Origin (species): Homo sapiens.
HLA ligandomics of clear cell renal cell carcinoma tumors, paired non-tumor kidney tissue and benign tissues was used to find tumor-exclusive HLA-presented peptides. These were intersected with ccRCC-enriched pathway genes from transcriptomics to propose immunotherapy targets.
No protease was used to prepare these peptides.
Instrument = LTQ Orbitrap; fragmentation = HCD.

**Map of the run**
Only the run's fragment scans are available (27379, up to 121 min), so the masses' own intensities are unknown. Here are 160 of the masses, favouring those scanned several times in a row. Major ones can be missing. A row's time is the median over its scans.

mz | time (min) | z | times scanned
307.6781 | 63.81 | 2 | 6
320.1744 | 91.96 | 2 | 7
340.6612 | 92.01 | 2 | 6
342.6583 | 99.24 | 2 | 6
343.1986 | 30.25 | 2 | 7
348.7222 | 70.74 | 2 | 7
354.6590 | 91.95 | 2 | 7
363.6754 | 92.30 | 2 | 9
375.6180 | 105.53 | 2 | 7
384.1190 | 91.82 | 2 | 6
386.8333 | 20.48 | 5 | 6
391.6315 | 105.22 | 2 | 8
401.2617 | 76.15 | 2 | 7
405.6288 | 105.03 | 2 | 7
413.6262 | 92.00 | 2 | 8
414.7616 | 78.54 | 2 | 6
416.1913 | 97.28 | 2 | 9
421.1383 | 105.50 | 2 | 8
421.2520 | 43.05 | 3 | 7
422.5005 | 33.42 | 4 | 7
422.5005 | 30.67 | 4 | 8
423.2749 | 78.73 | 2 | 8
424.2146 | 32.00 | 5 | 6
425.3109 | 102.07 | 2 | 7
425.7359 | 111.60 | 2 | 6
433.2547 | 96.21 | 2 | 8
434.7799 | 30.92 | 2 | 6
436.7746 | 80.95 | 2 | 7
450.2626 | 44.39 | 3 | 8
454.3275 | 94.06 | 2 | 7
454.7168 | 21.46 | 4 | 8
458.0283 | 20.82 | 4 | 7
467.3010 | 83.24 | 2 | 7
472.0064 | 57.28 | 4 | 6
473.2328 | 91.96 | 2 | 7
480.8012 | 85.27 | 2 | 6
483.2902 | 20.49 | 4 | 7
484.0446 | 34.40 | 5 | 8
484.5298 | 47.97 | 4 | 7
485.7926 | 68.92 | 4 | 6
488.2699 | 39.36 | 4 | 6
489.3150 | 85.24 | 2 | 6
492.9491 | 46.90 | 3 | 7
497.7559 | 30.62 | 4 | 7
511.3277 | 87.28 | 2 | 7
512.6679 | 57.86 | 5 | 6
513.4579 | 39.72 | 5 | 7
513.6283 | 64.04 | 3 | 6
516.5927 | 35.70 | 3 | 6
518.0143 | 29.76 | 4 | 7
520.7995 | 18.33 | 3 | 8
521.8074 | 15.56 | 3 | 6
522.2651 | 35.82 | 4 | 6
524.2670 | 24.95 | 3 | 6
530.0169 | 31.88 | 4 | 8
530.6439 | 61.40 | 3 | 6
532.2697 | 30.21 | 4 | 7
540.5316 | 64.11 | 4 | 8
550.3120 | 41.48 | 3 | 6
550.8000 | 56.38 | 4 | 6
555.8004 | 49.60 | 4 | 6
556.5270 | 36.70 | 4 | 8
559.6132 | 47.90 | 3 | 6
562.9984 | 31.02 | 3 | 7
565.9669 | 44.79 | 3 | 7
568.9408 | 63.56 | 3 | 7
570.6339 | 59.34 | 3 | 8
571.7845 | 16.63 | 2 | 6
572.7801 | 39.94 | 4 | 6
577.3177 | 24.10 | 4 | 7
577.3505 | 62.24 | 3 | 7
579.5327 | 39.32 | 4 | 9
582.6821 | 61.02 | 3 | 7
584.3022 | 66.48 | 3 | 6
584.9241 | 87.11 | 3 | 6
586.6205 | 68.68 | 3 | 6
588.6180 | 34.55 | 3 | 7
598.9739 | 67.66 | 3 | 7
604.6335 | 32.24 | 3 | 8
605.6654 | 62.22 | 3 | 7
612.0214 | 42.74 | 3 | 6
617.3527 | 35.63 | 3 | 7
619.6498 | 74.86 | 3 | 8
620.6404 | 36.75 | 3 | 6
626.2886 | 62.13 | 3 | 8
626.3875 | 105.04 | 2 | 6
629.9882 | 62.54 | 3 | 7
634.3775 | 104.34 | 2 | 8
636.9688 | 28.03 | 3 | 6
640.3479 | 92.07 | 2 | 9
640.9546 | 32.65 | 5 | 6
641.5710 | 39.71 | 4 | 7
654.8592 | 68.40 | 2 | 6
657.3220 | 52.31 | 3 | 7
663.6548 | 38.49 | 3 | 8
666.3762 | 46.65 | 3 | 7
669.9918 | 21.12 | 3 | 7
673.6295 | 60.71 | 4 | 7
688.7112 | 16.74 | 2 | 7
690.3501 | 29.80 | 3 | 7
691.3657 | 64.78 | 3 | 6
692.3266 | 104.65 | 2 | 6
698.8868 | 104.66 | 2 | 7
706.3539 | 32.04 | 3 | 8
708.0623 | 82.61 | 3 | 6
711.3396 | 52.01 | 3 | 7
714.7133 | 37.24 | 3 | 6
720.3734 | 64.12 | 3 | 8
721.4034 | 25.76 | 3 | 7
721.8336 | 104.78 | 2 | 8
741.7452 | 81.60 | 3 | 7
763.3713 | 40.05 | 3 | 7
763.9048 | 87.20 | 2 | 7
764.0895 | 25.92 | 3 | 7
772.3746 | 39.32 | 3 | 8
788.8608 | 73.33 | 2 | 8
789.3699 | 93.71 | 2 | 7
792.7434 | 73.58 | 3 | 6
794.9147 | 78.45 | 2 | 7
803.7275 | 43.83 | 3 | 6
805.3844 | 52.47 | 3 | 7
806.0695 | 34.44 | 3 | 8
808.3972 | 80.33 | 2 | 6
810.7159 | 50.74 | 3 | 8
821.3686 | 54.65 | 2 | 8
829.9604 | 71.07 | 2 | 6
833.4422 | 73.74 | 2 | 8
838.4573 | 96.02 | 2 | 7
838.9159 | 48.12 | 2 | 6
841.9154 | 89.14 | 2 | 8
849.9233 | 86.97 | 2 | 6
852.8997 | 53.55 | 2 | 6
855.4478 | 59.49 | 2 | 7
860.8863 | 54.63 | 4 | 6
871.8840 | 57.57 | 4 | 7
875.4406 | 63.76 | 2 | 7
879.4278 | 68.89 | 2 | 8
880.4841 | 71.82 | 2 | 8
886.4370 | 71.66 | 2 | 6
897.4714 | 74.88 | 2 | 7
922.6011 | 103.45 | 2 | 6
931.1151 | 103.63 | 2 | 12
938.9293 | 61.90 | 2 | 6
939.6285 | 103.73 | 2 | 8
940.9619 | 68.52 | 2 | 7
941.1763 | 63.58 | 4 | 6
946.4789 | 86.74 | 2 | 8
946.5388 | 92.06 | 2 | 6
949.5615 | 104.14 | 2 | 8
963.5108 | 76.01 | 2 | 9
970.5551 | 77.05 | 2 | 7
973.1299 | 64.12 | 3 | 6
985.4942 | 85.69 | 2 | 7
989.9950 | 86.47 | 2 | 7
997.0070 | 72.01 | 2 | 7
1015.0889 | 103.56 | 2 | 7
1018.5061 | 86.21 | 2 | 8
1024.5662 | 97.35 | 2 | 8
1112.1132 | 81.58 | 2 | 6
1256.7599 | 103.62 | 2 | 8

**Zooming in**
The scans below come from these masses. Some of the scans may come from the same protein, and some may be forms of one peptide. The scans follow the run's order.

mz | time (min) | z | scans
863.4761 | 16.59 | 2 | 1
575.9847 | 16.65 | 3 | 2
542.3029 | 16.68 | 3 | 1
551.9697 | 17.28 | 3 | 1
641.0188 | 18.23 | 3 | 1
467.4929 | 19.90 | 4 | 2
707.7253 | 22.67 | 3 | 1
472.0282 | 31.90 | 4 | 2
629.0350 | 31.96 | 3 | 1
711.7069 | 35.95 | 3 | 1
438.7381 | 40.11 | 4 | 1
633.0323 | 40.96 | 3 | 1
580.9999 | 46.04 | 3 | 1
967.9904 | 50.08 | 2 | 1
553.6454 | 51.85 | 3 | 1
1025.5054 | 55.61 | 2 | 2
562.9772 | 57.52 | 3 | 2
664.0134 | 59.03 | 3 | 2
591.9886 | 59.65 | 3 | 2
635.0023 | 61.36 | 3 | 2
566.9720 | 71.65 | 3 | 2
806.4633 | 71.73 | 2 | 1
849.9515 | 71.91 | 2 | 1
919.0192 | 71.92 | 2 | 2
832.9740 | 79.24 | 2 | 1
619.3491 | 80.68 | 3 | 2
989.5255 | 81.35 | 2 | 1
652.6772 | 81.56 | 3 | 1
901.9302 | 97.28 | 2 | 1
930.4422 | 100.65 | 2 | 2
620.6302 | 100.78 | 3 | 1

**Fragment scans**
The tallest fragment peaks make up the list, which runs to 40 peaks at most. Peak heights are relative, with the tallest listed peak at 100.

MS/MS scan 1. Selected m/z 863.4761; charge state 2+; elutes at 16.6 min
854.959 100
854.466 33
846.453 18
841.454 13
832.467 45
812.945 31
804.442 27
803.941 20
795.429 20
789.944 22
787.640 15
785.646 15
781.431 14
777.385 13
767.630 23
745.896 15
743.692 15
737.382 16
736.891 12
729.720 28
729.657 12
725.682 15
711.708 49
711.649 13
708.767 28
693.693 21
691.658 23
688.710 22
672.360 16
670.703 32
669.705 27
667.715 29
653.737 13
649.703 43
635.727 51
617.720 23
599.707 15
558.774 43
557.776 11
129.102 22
Peaks accounted for: 672.36 b11-NH3++; 745.90 b12-NH3++; 777.39 b6; 795.43 b13-NH3++; 803.94 b13++; 804.44 y7-NH3; 854.47 p-H2O++; 854.96 p-NH3++
Peptide: REFKSEKGRNKFVT (60%)
Protein: Complement C3 (C3, P01024), if the peptide is right

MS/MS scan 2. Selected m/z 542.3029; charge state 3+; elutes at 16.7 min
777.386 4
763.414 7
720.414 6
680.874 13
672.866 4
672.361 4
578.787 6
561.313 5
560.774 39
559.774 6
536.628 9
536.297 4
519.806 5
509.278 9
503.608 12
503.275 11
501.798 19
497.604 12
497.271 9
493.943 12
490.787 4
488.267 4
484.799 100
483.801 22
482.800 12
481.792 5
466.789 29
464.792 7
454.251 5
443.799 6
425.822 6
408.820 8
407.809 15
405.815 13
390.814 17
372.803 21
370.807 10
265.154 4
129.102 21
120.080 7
Peaks accounted for: 120.08 F immonium; 265.15 y2; 536.30 p-H2O+++; 536.63 p-NH3+++; 561.31 b4; 672.36 b11-NH3++; 672.87 b11-NH3++ M+1; 680.87 b11++; 720.41 y6; 777.39 b6
Peptide: REFKSEKGRNKFV (90%)
Protein: Complement C3 (C3, P01024)

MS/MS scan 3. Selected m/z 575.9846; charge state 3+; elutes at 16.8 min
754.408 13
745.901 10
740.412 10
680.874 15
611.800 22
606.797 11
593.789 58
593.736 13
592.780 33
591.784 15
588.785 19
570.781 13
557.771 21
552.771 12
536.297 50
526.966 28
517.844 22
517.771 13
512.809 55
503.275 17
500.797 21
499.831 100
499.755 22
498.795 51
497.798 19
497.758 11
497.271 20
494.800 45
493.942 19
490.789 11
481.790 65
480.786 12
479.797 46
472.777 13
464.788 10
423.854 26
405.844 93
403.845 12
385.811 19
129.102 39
Peaks accounted for: 680.87 b11++; 745.90 b12-NH3++; 754.41 b12++
Peptide: REFKSEKGRNKFVT (60%)
Protein: Complement C3 (C3, P01024), if the peptide is right

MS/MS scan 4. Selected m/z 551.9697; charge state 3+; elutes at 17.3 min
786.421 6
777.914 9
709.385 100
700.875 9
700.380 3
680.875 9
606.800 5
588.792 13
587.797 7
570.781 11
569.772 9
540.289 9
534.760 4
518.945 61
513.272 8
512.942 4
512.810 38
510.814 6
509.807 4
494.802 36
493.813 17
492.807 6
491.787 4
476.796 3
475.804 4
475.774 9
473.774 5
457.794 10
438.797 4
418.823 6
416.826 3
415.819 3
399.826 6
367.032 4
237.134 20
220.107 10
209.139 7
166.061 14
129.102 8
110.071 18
Peaks accounted for: 110.07 H immonium; 209.14 a2; 237.13 b2; 518.95 y14+++; 680.88 y12++; 700.38 y13-H2O++; 700.88 y13-NH3++; 709.39 y13++; 777.91 y14++; 786.42 y7
Peptide: VHGSFLARPSRKNQG (90%)
Protein: Tyrosine-protein phosphatase non-receptor type 6 (PTPN6, P29350)

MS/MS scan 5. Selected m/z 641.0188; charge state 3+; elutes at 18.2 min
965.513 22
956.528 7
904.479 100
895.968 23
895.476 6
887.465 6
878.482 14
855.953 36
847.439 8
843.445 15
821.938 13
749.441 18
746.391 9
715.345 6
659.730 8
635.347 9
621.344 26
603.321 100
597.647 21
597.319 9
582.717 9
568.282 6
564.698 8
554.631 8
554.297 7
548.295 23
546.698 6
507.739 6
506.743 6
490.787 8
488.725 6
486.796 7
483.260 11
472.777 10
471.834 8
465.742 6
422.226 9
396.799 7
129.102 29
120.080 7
Peaks accounted for: 120.08 F immonium; 483.26 y8++; 568.28 int PANRE; 603.32 y15+++; 621.34 y5; 635.35 p-NH3+++; 715.35 int PANREF; 749.44 y6; 847.44 y14-NH3++; 855.95 y14++; 878.48 y7; 895.48 y15-H2O++; 895.97 y15-NH3++; 904.48 y15++; 956.53 b8; 965.51 y8
Peptide: IPANREFKSEKGRNKF (90%)
Protein: Complement C3 (C3, P01024)

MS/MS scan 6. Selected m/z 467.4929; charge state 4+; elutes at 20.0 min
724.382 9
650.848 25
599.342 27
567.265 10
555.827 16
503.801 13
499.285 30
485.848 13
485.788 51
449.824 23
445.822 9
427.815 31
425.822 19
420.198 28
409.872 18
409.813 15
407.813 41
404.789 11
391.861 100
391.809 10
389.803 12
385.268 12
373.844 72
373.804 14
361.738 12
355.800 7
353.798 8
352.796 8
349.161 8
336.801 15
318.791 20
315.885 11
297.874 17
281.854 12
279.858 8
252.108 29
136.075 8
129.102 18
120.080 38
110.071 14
Peaks accounted for: 110.07 H immonium; 120.08 F immonium; 252.11 b2; 349.16 b3; 420.20 b4; 499.29 y8++; 555.83 y9++; 567.27 b5; 599.34 y10++; 650.85 y11++; 724.38 y12++
Peptide: HNPAFCSLATTKRRHQ (90%)
Protein: Complement C3 (C3, P01024)

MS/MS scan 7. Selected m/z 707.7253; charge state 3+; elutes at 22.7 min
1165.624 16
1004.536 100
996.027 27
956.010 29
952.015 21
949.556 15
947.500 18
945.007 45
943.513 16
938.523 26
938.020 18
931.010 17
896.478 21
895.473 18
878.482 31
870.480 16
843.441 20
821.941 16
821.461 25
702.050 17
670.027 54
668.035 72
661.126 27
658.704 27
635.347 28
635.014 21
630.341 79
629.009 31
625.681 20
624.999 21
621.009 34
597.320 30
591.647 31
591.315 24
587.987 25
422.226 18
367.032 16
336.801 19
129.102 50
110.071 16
Against scan 5, this peptide measures about 200.12 Da heavier. Moved by the same mass, divided by the ion's charge: scan 5's y5 to 821.46 (y7 here), y6 to 949.56 (y8 here), y8 to 1165.62 (y10 here), y14++ to 956.01 (y16++ here), y15++ to 1004.54 (y17++ here).
Peaks accounted for: 591.32 y5-NH3; 670.03 y17+++; 702.05 p-NH3+++; 821.46 y7; 878.48 b15++; 938.52 b8-H2O; 947.50 y16-NH3++; 949.56 y8; 952.02 b16++; 956.01 y16++; 996.03 y17-NH3++; 1004.54 y17++; 1165.62 y10
Peptide: IPANREFKSEKGRNKFVT (90%)
Protein: Complement C3 (C3, P01024)

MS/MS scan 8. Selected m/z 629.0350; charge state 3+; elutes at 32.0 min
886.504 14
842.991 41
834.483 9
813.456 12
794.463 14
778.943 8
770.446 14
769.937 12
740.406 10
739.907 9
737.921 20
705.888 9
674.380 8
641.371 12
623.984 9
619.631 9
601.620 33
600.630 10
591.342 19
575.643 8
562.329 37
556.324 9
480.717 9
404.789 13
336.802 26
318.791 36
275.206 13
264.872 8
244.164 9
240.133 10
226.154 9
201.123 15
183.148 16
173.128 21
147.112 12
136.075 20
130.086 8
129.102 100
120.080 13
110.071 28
Peaks accounted for: 129.10 y1-H2O; 130.09 y1-NH3; 147.11 y1; 173.13 a2; 201.12 b2; 275.21 y2; 562.33 y14+++; 591.34 y15+++; 737.92 y12++; 794.46 y13++; 834.48 y14-NH3++; 842.99 y14++; 886.50 y15++
Peptide: ISPIKCREALKLEEKK (90%)
Protein: Complement C3 (C3, P01024)

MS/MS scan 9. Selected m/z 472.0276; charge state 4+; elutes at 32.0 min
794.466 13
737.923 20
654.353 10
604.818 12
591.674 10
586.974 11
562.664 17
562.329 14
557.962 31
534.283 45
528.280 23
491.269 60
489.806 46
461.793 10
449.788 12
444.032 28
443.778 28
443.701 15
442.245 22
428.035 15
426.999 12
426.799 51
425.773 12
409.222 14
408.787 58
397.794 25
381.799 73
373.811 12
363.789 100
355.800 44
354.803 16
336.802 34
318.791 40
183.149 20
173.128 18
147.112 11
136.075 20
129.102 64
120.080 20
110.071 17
The same neutral mass as scan 8, at another charge and at about the same time. Shared peaks include that scan's y1, y12++, y13++ and y14+++.
Peaks accounted for: 129.10 y1-H2O; 147.11 y1; 173.13 a2; 491.27 b9-NH3++; 562.33 y14+++; 562.66 y14+++ M+1; 737.92 y12++; 794.47 y13++
Peptide: ISPIKCREALKLEEKK (90%)
Protein: Complement C3 (C3, P01024)

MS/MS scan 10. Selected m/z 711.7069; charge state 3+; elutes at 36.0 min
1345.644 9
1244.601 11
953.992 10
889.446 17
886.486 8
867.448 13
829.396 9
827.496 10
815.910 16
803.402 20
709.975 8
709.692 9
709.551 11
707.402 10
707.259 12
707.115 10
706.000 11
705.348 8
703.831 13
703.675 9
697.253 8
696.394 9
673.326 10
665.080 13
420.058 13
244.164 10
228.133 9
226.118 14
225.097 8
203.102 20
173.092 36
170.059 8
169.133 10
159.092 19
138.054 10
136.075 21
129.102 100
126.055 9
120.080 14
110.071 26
Peaks accounted for: 120.08 F immonium; 159.09 W immonium; 173.09 y2; 228.13 b2; 815.91 y14++; 889.45 y15++; 1244.60 y10
Peptide: LNKFLTTAKDKNRWEDPG (90%)
Protein: Complement C3 (C3, P01024)

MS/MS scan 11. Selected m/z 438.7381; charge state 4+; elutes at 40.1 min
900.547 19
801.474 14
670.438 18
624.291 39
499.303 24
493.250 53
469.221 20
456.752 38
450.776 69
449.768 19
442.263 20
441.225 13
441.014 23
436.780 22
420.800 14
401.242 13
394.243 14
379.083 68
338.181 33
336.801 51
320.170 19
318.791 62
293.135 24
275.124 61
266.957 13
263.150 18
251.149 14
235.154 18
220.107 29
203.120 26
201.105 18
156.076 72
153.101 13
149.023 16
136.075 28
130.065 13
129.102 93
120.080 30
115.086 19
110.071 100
Peaks accounted for: 110.07 H immonium; 129.10 b2++; 156.08 y1; 251.15 int LH; 275.12 y2-H2O; 293.14 y2; 320.17 int SLH-H2O; 338.18 int SLH; 401.24 b6++; 442.26 b7-NH3++; 450.78 b7++; 469.22 int MSLH; 493.25 y4; 499.30 b8++; 624.29 y5; 670.44 b5; 801.47 b6; 900.55 b7
Peptide: KKKWVMVPMMSLHH (99%)
Protein: Alpha-1-antichymotrypsin (SERPINA3, P01011)

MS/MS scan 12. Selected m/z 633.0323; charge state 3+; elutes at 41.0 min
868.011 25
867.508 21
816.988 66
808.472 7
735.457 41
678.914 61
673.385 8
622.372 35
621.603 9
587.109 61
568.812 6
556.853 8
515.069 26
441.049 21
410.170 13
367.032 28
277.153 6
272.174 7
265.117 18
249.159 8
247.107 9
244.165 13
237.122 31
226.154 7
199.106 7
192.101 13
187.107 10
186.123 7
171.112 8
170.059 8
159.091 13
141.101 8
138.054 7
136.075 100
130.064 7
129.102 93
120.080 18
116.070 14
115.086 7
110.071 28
Peaks accounted for: 136.08 Y immonium; 186.12 int KG; 237.12 a2; 247.11 b2-H2O; 249.16 int YL-CO; 265.12 b2; 277.15 int YL; 410.17 b3-H2O; 556.85 y10++; 622.37 y11++; 678.91 y12++; 735.46 y13++; 808.47 y14-NH3++; 816.99 y14++; 867.51 y15++; 868.01 y15++ M+1
Peptide: YTYLIMNKGRLLKAGR (90%)
Protein: Complement C3 (C3, P01024)

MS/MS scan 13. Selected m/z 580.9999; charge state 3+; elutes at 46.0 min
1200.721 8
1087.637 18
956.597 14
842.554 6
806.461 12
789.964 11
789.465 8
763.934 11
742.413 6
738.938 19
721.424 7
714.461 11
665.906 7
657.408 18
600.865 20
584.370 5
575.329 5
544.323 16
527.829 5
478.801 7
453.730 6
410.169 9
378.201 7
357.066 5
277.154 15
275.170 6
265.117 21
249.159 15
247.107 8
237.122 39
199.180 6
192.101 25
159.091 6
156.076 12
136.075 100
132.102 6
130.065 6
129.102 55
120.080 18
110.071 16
Relative to scan 12, this peptide measures about 156.10 Da lighter. The peaks in common include scan 12's b2. Shifted by that mass, divided by the ion's charge: that scan's y10++ to 478.80 (y9++ here), y11++ to 544.32 (y10++ here), y12++ to 600.87 (y11++ here), y13++ to 657.41 (y12++ here), y14++ to 738.94 (y13++ here).
Peaks accounted for: 136.08 Y immonium; 237.12 a2; 247.11 b2-H2O; 249.16 int YL-CO; 265.12 b2; 275.17 y3; 277.15 int YL; 378.20 int TYL; 410.17 b3-H2O; 478.80 y9++; 544.32 y10++; 600.87 y11++; 657.41 y12++; 714.46 y7; 738.94 y13++; 789.47 y14++; 789.96 y14++ M+1; 842.55 y8; 956.60 y9; 1087.64 y10; 1200.72 y11
Peptide: YTYLIMNKGRLLKAG (99%)
Protein: Complement C3 (C3, P01024)

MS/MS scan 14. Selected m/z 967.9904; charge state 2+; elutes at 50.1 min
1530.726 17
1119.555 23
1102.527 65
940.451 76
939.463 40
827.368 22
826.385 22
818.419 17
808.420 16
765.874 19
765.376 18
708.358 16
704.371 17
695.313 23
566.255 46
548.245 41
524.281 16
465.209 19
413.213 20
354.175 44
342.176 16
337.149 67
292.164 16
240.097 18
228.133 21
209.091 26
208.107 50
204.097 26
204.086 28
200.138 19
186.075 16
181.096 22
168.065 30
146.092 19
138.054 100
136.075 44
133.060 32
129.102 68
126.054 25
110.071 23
Peaks accounted for: 133.06 y1; 136.08 Y immonium; 200.14 int KA; 204.10 y2; 208.11 b2-H2O; 209.09 b2-NH3; 228.13 int NI; 292.16 int YK; 337.15 b3-NH3; 342.18 int NNI; 354.18 b3; 413.21 int ANNI; 465.21 b4-NH3; 566.26 b5-NH3; 708.36 b12-H2O++; 765.38 b13-H2O++; 765.87 b13-NH3++; 826.39 b7-H2O; 827.37 b7-NH3; 939.46 b8-H2O; 940.45 b8-NH3; 1102.53 b9-H2O; 1530.73 b13-NH3
Peptide: QPQQTFNIYKANNIAAN (60%)
Protein: Stabilin-1 (STAB1, Q9NY15), if the peptide is right

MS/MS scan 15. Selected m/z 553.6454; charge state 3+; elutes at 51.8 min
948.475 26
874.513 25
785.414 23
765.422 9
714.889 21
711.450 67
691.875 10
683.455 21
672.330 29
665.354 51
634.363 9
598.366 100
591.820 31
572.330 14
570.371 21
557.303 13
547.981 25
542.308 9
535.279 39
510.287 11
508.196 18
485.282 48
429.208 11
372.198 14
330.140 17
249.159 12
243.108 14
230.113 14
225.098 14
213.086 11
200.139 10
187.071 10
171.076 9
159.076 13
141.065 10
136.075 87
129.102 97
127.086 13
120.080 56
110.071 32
Peaks accounted for: 110.07 H immonium; 136.08 Y immonium; 225.10 y2-H2O; 243.11 y2; 330.14 y3; 372.20 b3; 429.21 y4; 485.28 b4; 557.30 y5; 570.37 a5; 598.37 b5; 672.33 y6; 683.46 a6; 711.45 b6; 785.41 y7; 874.51 b7; 948.48 y8
Peptide: RNTLIIYLDKVSHS (99%)
Protein: Complement C3 (C3, P01024)

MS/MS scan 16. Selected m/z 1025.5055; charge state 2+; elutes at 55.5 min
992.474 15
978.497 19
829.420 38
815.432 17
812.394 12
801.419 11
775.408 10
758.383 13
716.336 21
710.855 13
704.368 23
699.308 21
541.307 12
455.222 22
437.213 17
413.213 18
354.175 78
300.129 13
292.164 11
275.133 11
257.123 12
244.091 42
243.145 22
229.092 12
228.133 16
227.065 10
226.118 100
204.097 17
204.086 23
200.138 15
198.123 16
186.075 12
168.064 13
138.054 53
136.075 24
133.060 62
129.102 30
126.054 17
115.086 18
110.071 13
Peaks accounted for: 133.06 y1; 136.08 Y immonium; 204.10 y2; 227.07 b2-NH3; 244.09 b2; 257.12 y3-H2O; 275.13 y3; 300.13 int ANN; 354.18 int QPQ; 413.21 int ANNI; 455.22 int PQQT; 716.34 int PQQTFN; 815.43 y8; 978.50 y9
Peptide: DQPQQTFNIYKANNIAAN (90%)
Protein: Stabilin-1 (STAB1, Q9NY15)

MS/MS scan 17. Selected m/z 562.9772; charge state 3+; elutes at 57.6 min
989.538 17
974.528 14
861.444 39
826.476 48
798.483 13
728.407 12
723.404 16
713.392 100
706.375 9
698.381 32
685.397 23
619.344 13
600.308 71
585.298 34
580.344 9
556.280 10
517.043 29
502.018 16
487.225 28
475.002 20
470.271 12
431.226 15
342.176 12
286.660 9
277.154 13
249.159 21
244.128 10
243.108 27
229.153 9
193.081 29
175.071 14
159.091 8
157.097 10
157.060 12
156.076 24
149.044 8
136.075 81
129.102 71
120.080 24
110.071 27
Peaks accounted for: 110.07 H immonium; 136.08 Y immonium; 156.08 y1; 243.11 y2; 244.13 int DK; 249.16 int IY-CO; 277.15 int IY; 342.18 y3; 431.23 y7++; 470.27 y4; 487.23 b4; 585.30 y5; 600.31 b5; 685.40 a6; 698.38 y6; 713.39 b6; 798.48 a7; 826.48 b7; 861.44 y7; 974.53 y8; 989.54 b8
Peptide: DRNTLIIYLDKVSH (99%)
Protein: Complement C3 (C3, P01024)

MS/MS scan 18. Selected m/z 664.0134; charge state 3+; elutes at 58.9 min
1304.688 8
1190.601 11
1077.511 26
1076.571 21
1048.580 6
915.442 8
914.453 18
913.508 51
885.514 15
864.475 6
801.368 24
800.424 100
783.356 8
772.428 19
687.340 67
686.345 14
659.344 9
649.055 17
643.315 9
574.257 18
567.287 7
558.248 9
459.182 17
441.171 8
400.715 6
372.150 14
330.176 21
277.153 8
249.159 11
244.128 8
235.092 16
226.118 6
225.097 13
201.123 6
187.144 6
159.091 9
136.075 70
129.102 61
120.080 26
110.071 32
Peaks accounted for: 110.07 H immonium; 136.08 Y immonium; 225.10 int SH; 235.09 y2; 244.13 int DK; 249.16 int IY-CO; 277.15 int IY; 372.15 y3; 400.72 b7++; 441.17 y4-H2O; 459.18 y4; 558.25 y5; 574.26 b5; 659.34 a6; 686.35 y6; 687.34 b6; 772.43 a7; 783.36 y7-H2O; 800.42 b7; 801.37 y7; 885.51 a8; 913.51 b8; 914.45 y8; 1048.58 a9; 1076.57 b9; 1077.51 y9; 1190.60 y10; 1304.69 b11
Peptide: SDRNTLIIYLDKVSHSE (99%)
Protein: Complement C3 (C3, P01024)

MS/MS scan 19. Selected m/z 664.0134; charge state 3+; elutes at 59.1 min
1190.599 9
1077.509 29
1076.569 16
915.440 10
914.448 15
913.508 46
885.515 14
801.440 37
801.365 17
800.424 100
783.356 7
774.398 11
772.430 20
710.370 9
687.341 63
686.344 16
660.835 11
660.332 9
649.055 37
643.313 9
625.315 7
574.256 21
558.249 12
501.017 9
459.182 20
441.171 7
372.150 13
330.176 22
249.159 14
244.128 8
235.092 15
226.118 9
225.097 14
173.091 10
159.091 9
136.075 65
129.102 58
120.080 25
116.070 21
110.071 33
The same precursor as scan 18 and at about the same time. Recurring here: scan 18's y3, y4, y5, y6, y7, y8, y9 and y10.
Peaks accounted for: 110.07 H immonium; 136.08 Y immonium; 225.10 int SH; 235.09 y2; 244.13 int DK; 372.15 y3; 441.17 y4-H2O; 459.18 y4; 558.25 y5; 574.26 b5; 686.34 y6; 687.34 b6; 772.43 a7; 783.36 y7-H2O; 800.42 b7; 801.37 y7; 885.52 a8; 913.51 b8; 914.45 y8; 1076.57 b9; 1077.51 y9; 1190.60 y10
Peptide: SDRNTLIIYLDKVSHSE (99%)
Protein: Complement C3 (C3, P01024)

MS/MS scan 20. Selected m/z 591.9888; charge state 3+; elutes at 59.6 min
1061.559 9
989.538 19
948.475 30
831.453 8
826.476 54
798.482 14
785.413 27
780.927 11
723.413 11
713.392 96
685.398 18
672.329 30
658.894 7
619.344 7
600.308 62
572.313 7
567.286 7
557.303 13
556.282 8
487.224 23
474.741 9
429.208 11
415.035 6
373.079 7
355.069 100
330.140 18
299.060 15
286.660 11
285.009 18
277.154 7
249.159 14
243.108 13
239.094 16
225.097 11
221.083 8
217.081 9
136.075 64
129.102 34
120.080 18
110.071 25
Relative to scan 17, this peptide measures about 87.03 Da heavier. Shared peaks include that scan's b4, b5, b6, b7 and b8. Moved by the same mass: that scan's y1 to 243.11 (y2 here), y2 to 330.14 (y3 here), y3 to 429.21 (y4 here), y4 to 557.30 (y5 here), y5 to 672.33 (y6 here).
Peaks accounted for: 110.07 H immonium; 136.08 Y immonium; 225.10 y2-H2O; 243.11 y2; 249.16 int IY-CO; 277.15 int IY; 330.14 y3; 429.21 y4; 474.74 y8++; 487.22 b4; 557.30 y5; 572.31 a5; 600.31 b5; 672.33 y6; 685.40 a6; 713.39 b6; 785.41 y7; 798.48 a7; 826.48 b7; 948.48 y8; 989.54 b8; 1061.56 y9
Peptide: DRNTLIIYLDKVSHS (99%)
Protein: Complement C3 (C3, P01024)

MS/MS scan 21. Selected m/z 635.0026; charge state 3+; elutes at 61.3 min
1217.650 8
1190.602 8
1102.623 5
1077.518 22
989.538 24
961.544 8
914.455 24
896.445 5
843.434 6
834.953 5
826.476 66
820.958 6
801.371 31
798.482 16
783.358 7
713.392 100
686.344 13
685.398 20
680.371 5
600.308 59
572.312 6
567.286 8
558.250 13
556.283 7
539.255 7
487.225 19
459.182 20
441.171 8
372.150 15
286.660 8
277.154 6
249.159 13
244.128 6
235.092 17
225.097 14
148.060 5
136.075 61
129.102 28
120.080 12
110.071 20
Against scan 18, this peptide measures about 87.03 Da lighter. The peaks in common include that scan's y3, y4, y5, y6, y7, y8, y9 and y10. Shifted by that mass: that scan's b5 to 487.23 (b4 here), b6 to 600.31 (b5 here), b7 to 713.39 (b6 here), b8 to 826.48 (b7 here), b9 to 989.54 (b8 here).
Peaks accounted for: 110.07 H immonium; 136.08 Y immonium; 148.06 y1; 225.10 int SH; 235.09 y2; 244.13 int DK; 249.16 int IY-CO; 277.15 int IY; 372.15 y3; 441.17 y4-H2O; 459.18 y4; 487.23 b4; 558.25 y5; 572.31 a5; 600.31 b5; 685.40 a6; 686.34 y6; 713.39 b6; 783.36 y7-H2O; 798.48 a7; 801.37 y7; 826.48 b7; 834.95 b14++; 896.45 y8-H2O; 914.46 y8; 961.54 a8; 989.54 b8; 1077.52 y9; 1102.62 b9; 1190.60 y10; 1217.65 b10
Peptide: DRNTLIIYLDKVSHSE (99%)
Protein: Complement C3 (C3, P01024)

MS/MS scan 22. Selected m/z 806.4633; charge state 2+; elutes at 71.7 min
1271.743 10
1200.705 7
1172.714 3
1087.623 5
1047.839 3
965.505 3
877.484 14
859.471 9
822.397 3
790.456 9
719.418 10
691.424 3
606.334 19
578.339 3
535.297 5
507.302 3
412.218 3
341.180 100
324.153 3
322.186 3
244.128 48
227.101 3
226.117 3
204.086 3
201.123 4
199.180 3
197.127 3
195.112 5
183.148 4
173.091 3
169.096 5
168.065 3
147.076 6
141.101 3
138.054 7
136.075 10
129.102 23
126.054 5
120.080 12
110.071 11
Peaks accounted for: 110.07 H immonium; 141.10 int AP-CO; 147.08 y1; 169.10 int AP; 195.11 int PP; 226.12 y2-H2O; 227.10 y2-NH3; 244.13 y2; 322.19 int IHA; 324.15 y3-NH3; 341.18 y3; 412.22 y4; 507.30 a5; 535.30 b5; 578.34 a6; 606.33 b6; 691.42 a7; 719.42 b7; 790.46 b8; 859.47 b9-H2O; 877.48 b9; 1087.62 b11; 1172.71 a12; 1200.71 b12; 1271.74 b13
Peptide: NGIIHALASPLLAPPQ (99%)
Protein: Stabilin-1 (STAB1, Q9NY15)

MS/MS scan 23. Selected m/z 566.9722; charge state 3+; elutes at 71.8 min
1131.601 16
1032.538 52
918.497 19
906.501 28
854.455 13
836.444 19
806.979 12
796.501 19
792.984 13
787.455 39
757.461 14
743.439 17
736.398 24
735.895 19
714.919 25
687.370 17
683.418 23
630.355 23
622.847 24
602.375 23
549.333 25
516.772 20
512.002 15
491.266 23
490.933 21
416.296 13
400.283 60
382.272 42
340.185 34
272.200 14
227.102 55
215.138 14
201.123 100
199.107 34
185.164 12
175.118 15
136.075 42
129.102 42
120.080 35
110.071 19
Peaks accounted for: 175.12 y1; 201.12 a2; 340.19 int IPE; 416.30 y3; 490.93 y12+++; 491.27 y12+++ M+1; 516.77 y8++; 602.38 y4; 622.85 y10++; 687.37 y11++; 735.90 y12++; 736.40 y12++ M+1; 787.46 y6; 918.50 y7; 1032.54 y8; 1131.60 y9
Peptide: DIPELVNMGQWKIR (99%)
Protein: Complement C3 (C3, P01024)

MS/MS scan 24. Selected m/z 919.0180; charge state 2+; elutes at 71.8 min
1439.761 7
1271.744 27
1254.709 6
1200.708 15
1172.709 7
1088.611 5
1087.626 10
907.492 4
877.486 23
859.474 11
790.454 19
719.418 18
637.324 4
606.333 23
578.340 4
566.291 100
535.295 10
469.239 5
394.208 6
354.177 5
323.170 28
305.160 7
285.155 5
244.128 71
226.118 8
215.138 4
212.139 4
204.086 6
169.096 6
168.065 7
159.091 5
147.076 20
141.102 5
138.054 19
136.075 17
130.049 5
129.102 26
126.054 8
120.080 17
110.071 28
Compared with scan 22, the neutral mass is about 225.11 Da heavier. Shared peaks include scan 22's b7, b8, b9, b11, b12, b13, y1 and y2. Shifted by that mass: scan 22's y3 to 566.29 (y5 here), y4 to 637.32 (y6 here).
Peaks accounted for: 110.07 H immonium; 130.05 y1-NH3; 141.10 int AP-CO; 147.08 y1; 169.10 int AP; 226.12 y2-H2O; 244.13 y2; 285.16 b3; 323.17 int PPQ; 354.18 y3-H2O; 394.21 int APPQ; 469.24 y4; 535.30 b5; 566.29 y5; 578.34 a6; 606.33 b6; 637.32 y6; 719.42 b7; 790.45 b8; 859.47 b9-H2O; 877.49 b9; 1087.63 b11; 1172.71 a12; 1200.71 b12; 1254.71 b13-NH3; 1271.74 b13
Peptide: NGIIHALASPLLAPPQPQ (99%)
Protein: Stabilin-1 (STAB1, Q9NY15)

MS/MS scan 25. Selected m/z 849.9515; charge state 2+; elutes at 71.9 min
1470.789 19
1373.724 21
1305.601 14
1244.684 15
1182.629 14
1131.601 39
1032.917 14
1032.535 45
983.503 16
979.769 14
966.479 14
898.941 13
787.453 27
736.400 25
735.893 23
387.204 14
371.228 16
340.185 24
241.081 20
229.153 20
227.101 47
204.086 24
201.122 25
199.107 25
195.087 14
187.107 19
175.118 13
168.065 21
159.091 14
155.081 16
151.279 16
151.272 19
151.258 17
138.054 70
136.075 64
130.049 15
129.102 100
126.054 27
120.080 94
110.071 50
The same neutral mass as scan 23, in a different charge state and at about the same time. Recurring here: that scan's y1, y6, y8, y9 and y12++.
Peaks accounted for: 159.09 W immonium; 175.12 y1; 201.12 a2; 340.19 int IPE; 735.89 y12++; 736.40 y12++ M+1; 787.45 y6; 1032.54 y8; 1131.60 y9; 1244.68 y10; 1373.72 y11; 1470.79 y12
Peptide: DIPELVNMGQWKIR (99%)
Protein: Complement C3 (C3, P01024)

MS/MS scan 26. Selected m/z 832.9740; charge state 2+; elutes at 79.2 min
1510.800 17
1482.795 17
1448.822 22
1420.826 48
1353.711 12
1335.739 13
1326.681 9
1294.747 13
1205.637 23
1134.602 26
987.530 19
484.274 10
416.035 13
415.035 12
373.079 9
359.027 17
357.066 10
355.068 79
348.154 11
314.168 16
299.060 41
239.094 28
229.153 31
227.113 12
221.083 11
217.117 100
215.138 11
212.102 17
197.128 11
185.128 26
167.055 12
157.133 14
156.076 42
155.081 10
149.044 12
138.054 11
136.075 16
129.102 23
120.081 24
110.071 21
Peaks accounted for: no ion series assigned
Peptide: no reliable match

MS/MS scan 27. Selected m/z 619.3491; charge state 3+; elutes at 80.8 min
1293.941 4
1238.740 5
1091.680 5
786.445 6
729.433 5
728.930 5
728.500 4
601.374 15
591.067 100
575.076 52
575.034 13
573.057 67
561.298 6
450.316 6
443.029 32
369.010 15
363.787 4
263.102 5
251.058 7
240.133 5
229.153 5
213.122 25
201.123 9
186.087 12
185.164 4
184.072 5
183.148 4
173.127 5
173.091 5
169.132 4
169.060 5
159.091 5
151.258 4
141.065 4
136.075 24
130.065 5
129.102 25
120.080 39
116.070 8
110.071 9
Peaks accounted for: 120.08 F immonium; 129.10 y1-H2O; 136.08 Y immonium; 169.06 b2-NH3; 186.09 b2; 728.50 y6; 728.93 y12++; 729.43 y12++ M+1; 786.45 y13++; 1091.68 y9; 1238.74 y10
Peptide: ANVDFAFSLYKQLVLK (90%)
Protein: Alpha-1-antichymotrypsin (SERPINA3, P01011)

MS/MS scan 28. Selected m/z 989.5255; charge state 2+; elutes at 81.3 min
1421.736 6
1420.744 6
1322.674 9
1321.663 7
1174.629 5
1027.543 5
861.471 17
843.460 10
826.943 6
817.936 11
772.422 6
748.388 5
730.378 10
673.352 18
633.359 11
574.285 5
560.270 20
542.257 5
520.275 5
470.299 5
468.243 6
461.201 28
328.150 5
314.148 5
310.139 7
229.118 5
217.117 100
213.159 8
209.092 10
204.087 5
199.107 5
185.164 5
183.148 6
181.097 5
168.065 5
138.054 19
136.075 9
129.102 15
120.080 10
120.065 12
Peaks accounted for: 120.07 y1; 120.08 F immonium; 136.08 Y immonium; 185.16 int VL-CO; 199.11 y2-H2O; 213.16 int VL; 217.12 y2; 229.12 b2; 328.15 y3-H2O; 461.20 int PSFE; 468.24 b4-H2O; 520.28 int VKEY; 560.27 int PSFEV; 673.35 int PSFEVI; 730.38 b6-H2O; 748.39 b6; 843.46 b7-H2O; 861.47 b7; 1027.54 b9-H2O; 1321.66 b11; 1322.67 b11 M+1; 1420.74 b12; 1421.74 b12 M+1
Peptide: EVKEYVLPSFEVIVEPT (90%)
Protein: Complement C3 (C3, P01024)

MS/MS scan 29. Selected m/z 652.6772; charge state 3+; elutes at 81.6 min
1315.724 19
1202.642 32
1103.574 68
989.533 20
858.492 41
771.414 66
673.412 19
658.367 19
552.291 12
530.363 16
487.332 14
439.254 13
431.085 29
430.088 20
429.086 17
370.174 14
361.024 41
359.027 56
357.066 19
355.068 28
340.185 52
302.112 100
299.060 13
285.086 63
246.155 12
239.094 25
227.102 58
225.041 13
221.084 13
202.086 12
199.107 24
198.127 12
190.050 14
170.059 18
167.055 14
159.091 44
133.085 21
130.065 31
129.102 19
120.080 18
Peaks accounted for: 159.09 W immonium; 199.11 int PE-CO; 227.10 int PE; 246.16 y2; 302.11 b2; 340.19 int IPE; 439.25 int PELV; 487.33 y4; 552.29 y9++; 658.37 y11++; 673.41 y5; 771.41 y13++; 858.49 y7; 989.53 y8; 1103.57 y9; 1202.64 y10; 1315.72 y11
Peptide: WDIPELVNMGQWKIRA (99%)
Protein: Complement C3 (C3, P01024)

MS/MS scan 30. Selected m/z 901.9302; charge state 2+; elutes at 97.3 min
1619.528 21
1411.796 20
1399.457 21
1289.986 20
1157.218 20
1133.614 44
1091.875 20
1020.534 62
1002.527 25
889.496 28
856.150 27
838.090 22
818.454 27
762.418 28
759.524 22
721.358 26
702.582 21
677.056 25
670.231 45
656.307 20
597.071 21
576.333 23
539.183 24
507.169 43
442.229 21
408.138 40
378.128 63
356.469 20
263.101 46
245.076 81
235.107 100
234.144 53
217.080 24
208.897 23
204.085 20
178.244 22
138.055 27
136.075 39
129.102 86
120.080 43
Peaks accounted for: 120.08 F immonium; 136.08 Y immonium; 217.08 int DE-CO; 234.14 y2; 235.11 a2; 245.08 int DE; 263.10 b2; 378.13 b3; 408.14 int DEY; 442.23 int AIEQ; 507.17 b4; 576.33 y5; 670.23 b5; 818.45 y7; 889.50 y8; 1002.53 y9-H2O; 1020.53 y9; 1133.61 y10
Peptide: DFDEYIMAIEQTIKS (99%)
Protein: Complement C3 (C3, P01024)

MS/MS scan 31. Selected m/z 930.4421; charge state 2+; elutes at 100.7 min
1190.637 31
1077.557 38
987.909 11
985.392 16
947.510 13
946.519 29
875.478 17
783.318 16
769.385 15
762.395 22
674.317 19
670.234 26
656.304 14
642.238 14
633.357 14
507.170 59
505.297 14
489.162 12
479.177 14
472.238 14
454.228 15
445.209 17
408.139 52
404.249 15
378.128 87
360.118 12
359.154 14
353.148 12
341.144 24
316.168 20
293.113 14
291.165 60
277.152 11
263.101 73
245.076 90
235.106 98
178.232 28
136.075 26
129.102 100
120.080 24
Relative to scan 30, this peptide measures about 57.02 Da heavier. The peaks in common include that scan's b2, b3, b4 and b5. Moved by the same mass: that scan's y2 to 291.17 (y3 here), y5 to 633.36 (y6 here), y7 to 875.48 (y8 here), y8 to 946.52 (y9 here), y9 to 1077.56 (y10 here).
Peaks accounted for: 120.08 F immonium; 136.08 Y immonium; 235.11 a2; 245.08 int DE; 263.10 b2; 277.15 int YI; 291.17 y3; 293.11 int EY; 316.17 int IMA; 341.14 int EQT-H2O; 359.15 int EQT; 360.12 b3-H2O; 378.13 b3; 404.25 y4; 408.14 int DEY; 445.21 int MAIE; 472.24 int IEQT; 479.18 a4; 489.16 b4-H2O; 505.30 y5; 507.17 b4; 633.36 y6; 642.24 a5; 670.23 b5; 762.40 y7; 783.32 b6; 875.48 y8; 946.52 y9; 985.39 b8; 1077.56 y10; 1190.64 y11
Peptide: DFDEYIMAIEQTIKSG (99%)
Protein: Complement C3 (C3, P01024)

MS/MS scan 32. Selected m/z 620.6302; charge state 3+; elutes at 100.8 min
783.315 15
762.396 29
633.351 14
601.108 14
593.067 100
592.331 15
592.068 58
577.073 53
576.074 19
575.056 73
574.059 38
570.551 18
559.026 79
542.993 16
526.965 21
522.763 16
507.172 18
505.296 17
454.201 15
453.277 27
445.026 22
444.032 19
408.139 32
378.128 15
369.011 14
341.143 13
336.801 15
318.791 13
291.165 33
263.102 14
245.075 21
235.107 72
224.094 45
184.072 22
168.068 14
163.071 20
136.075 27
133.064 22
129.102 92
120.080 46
The same neutral mass as scan 31, at another charge and at about the same time. The peaks in common include that scan's b2, b3, b4, b6, y3, y5, y6 and y7.
Peaks accounted for: 120.08 F immonium; 136.08 Y immonium; 163.07 y2; 235.11 a2; 263.10 b2; 291.17 y3; 378.13 b3; 408.14 int DEY; 505.30 y5; 507.17 b4; 633.35 y6; 762.40 y7; 783.32 b6
Peptide: DFDEYIMAIEQTIKSG (99%)
Protein: Complement C3 (C3, P01024)

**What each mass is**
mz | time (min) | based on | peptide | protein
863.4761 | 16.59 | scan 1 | REFKSEKGRNKFVT (uncertain) | C3, if the peptide is right
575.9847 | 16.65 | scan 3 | REFKSEKGRNKFVT (uncertain) | C3, if the peptide is right
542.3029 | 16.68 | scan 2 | REFKSEKGRNKFV | C3
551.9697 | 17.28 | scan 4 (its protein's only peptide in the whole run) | VHGSFLARPSRKNQG | PTPN6 (rests on one peptide)
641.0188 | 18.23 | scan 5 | IPANREFKSEKGRNKF | C3
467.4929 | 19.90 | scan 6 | HNPAFCSLATTKRRHQ | C3
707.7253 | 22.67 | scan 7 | IPANREFKSEKGRNKFVT | C3
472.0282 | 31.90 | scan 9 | ISPIKCREALKLEEKK | C3
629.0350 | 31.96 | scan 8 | ISPIKCREALKLEEKK | C3
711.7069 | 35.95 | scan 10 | LNKFLTTAKDKNRWEDPG | C3
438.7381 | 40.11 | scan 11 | KKKWVMVPMMSLHH | SERPINA3
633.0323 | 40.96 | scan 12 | YTYLIMNKGRLLKAGR | C3
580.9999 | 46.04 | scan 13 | YTYLIMNKGRLLKAG | C3
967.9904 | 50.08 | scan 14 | QPQQTFNIYKANNIAAN (uncertain) | STAB1, if the peptide is right
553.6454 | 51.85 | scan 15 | RNTLIIYLDKVSHS | C3
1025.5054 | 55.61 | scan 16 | DQPQQTFNIYKANNIAAN | STAB1
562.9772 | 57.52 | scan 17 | DRNTLIIYLDKVSH | C3
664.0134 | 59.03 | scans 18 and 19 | SDRNTLIIYLDKVSHSE | C3
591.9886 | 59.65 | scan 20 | DRNTLIIYLDKVSHS | C3
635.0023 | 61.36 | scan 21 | DRNTLIIYLDKVSHSE | C3
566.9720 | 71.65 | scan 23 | DIPELVNMGQWKIR | C3
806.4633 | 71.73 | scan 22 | NGIIHALASPLLAPPQ | STAB1
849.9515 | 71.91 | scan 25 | DIPELVNMGQWKIR | C3
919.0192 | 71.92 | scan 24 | NGIIHALASPLLAPPQPQ | STAB1
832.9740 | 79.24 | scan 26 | no label | -
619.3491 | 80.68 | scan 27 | ANVDFAFSLYKQLVLK | SERPINA3
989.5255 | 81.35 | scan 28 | EVKEYVLPSFEVIVEPT | C3
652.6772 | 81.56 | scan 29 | WDIPELVNMGQWKIRA | C3
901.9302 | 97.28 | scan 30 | DFDEYIMAIEQTIKS | C3
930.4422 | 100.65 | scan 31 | DFDEYIMAIEQTIKSG | C3
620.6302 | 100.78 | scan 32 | DFDEYIMAIEQTIKSG | C3

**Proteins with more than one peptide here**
- Scans 2, 5, 6, 7, 8, 9, 10, 12, 13, 15, 17, 18, 19, 20, 21, 23, 25, 28, 29, 30, 31 and 32: 18 peptides of Complement C3 (C3, P01024). These scans cover residues 90-107, 193-208, 223-239, 490-505, 868-883, 1207-1224, 1439-1455, 1557-1572 and 1585-1600 of its 1663 residues. Scans 1 and 3 may belong here too.
- Scans 11 and 27: 2 peptides of Alpha-1-antichymotrypsin (SERPINA3, P01011). These scans cover residues 52-67 and 235-248 of its 423 residues.
- Scans 16, 22 and 24: 3 peptides of Stabilin-1 (STAB1, Q9NY15). These scans cover residues 467-484 and 2449-2466 of its 2570 residues. Scan 14 may belong here too.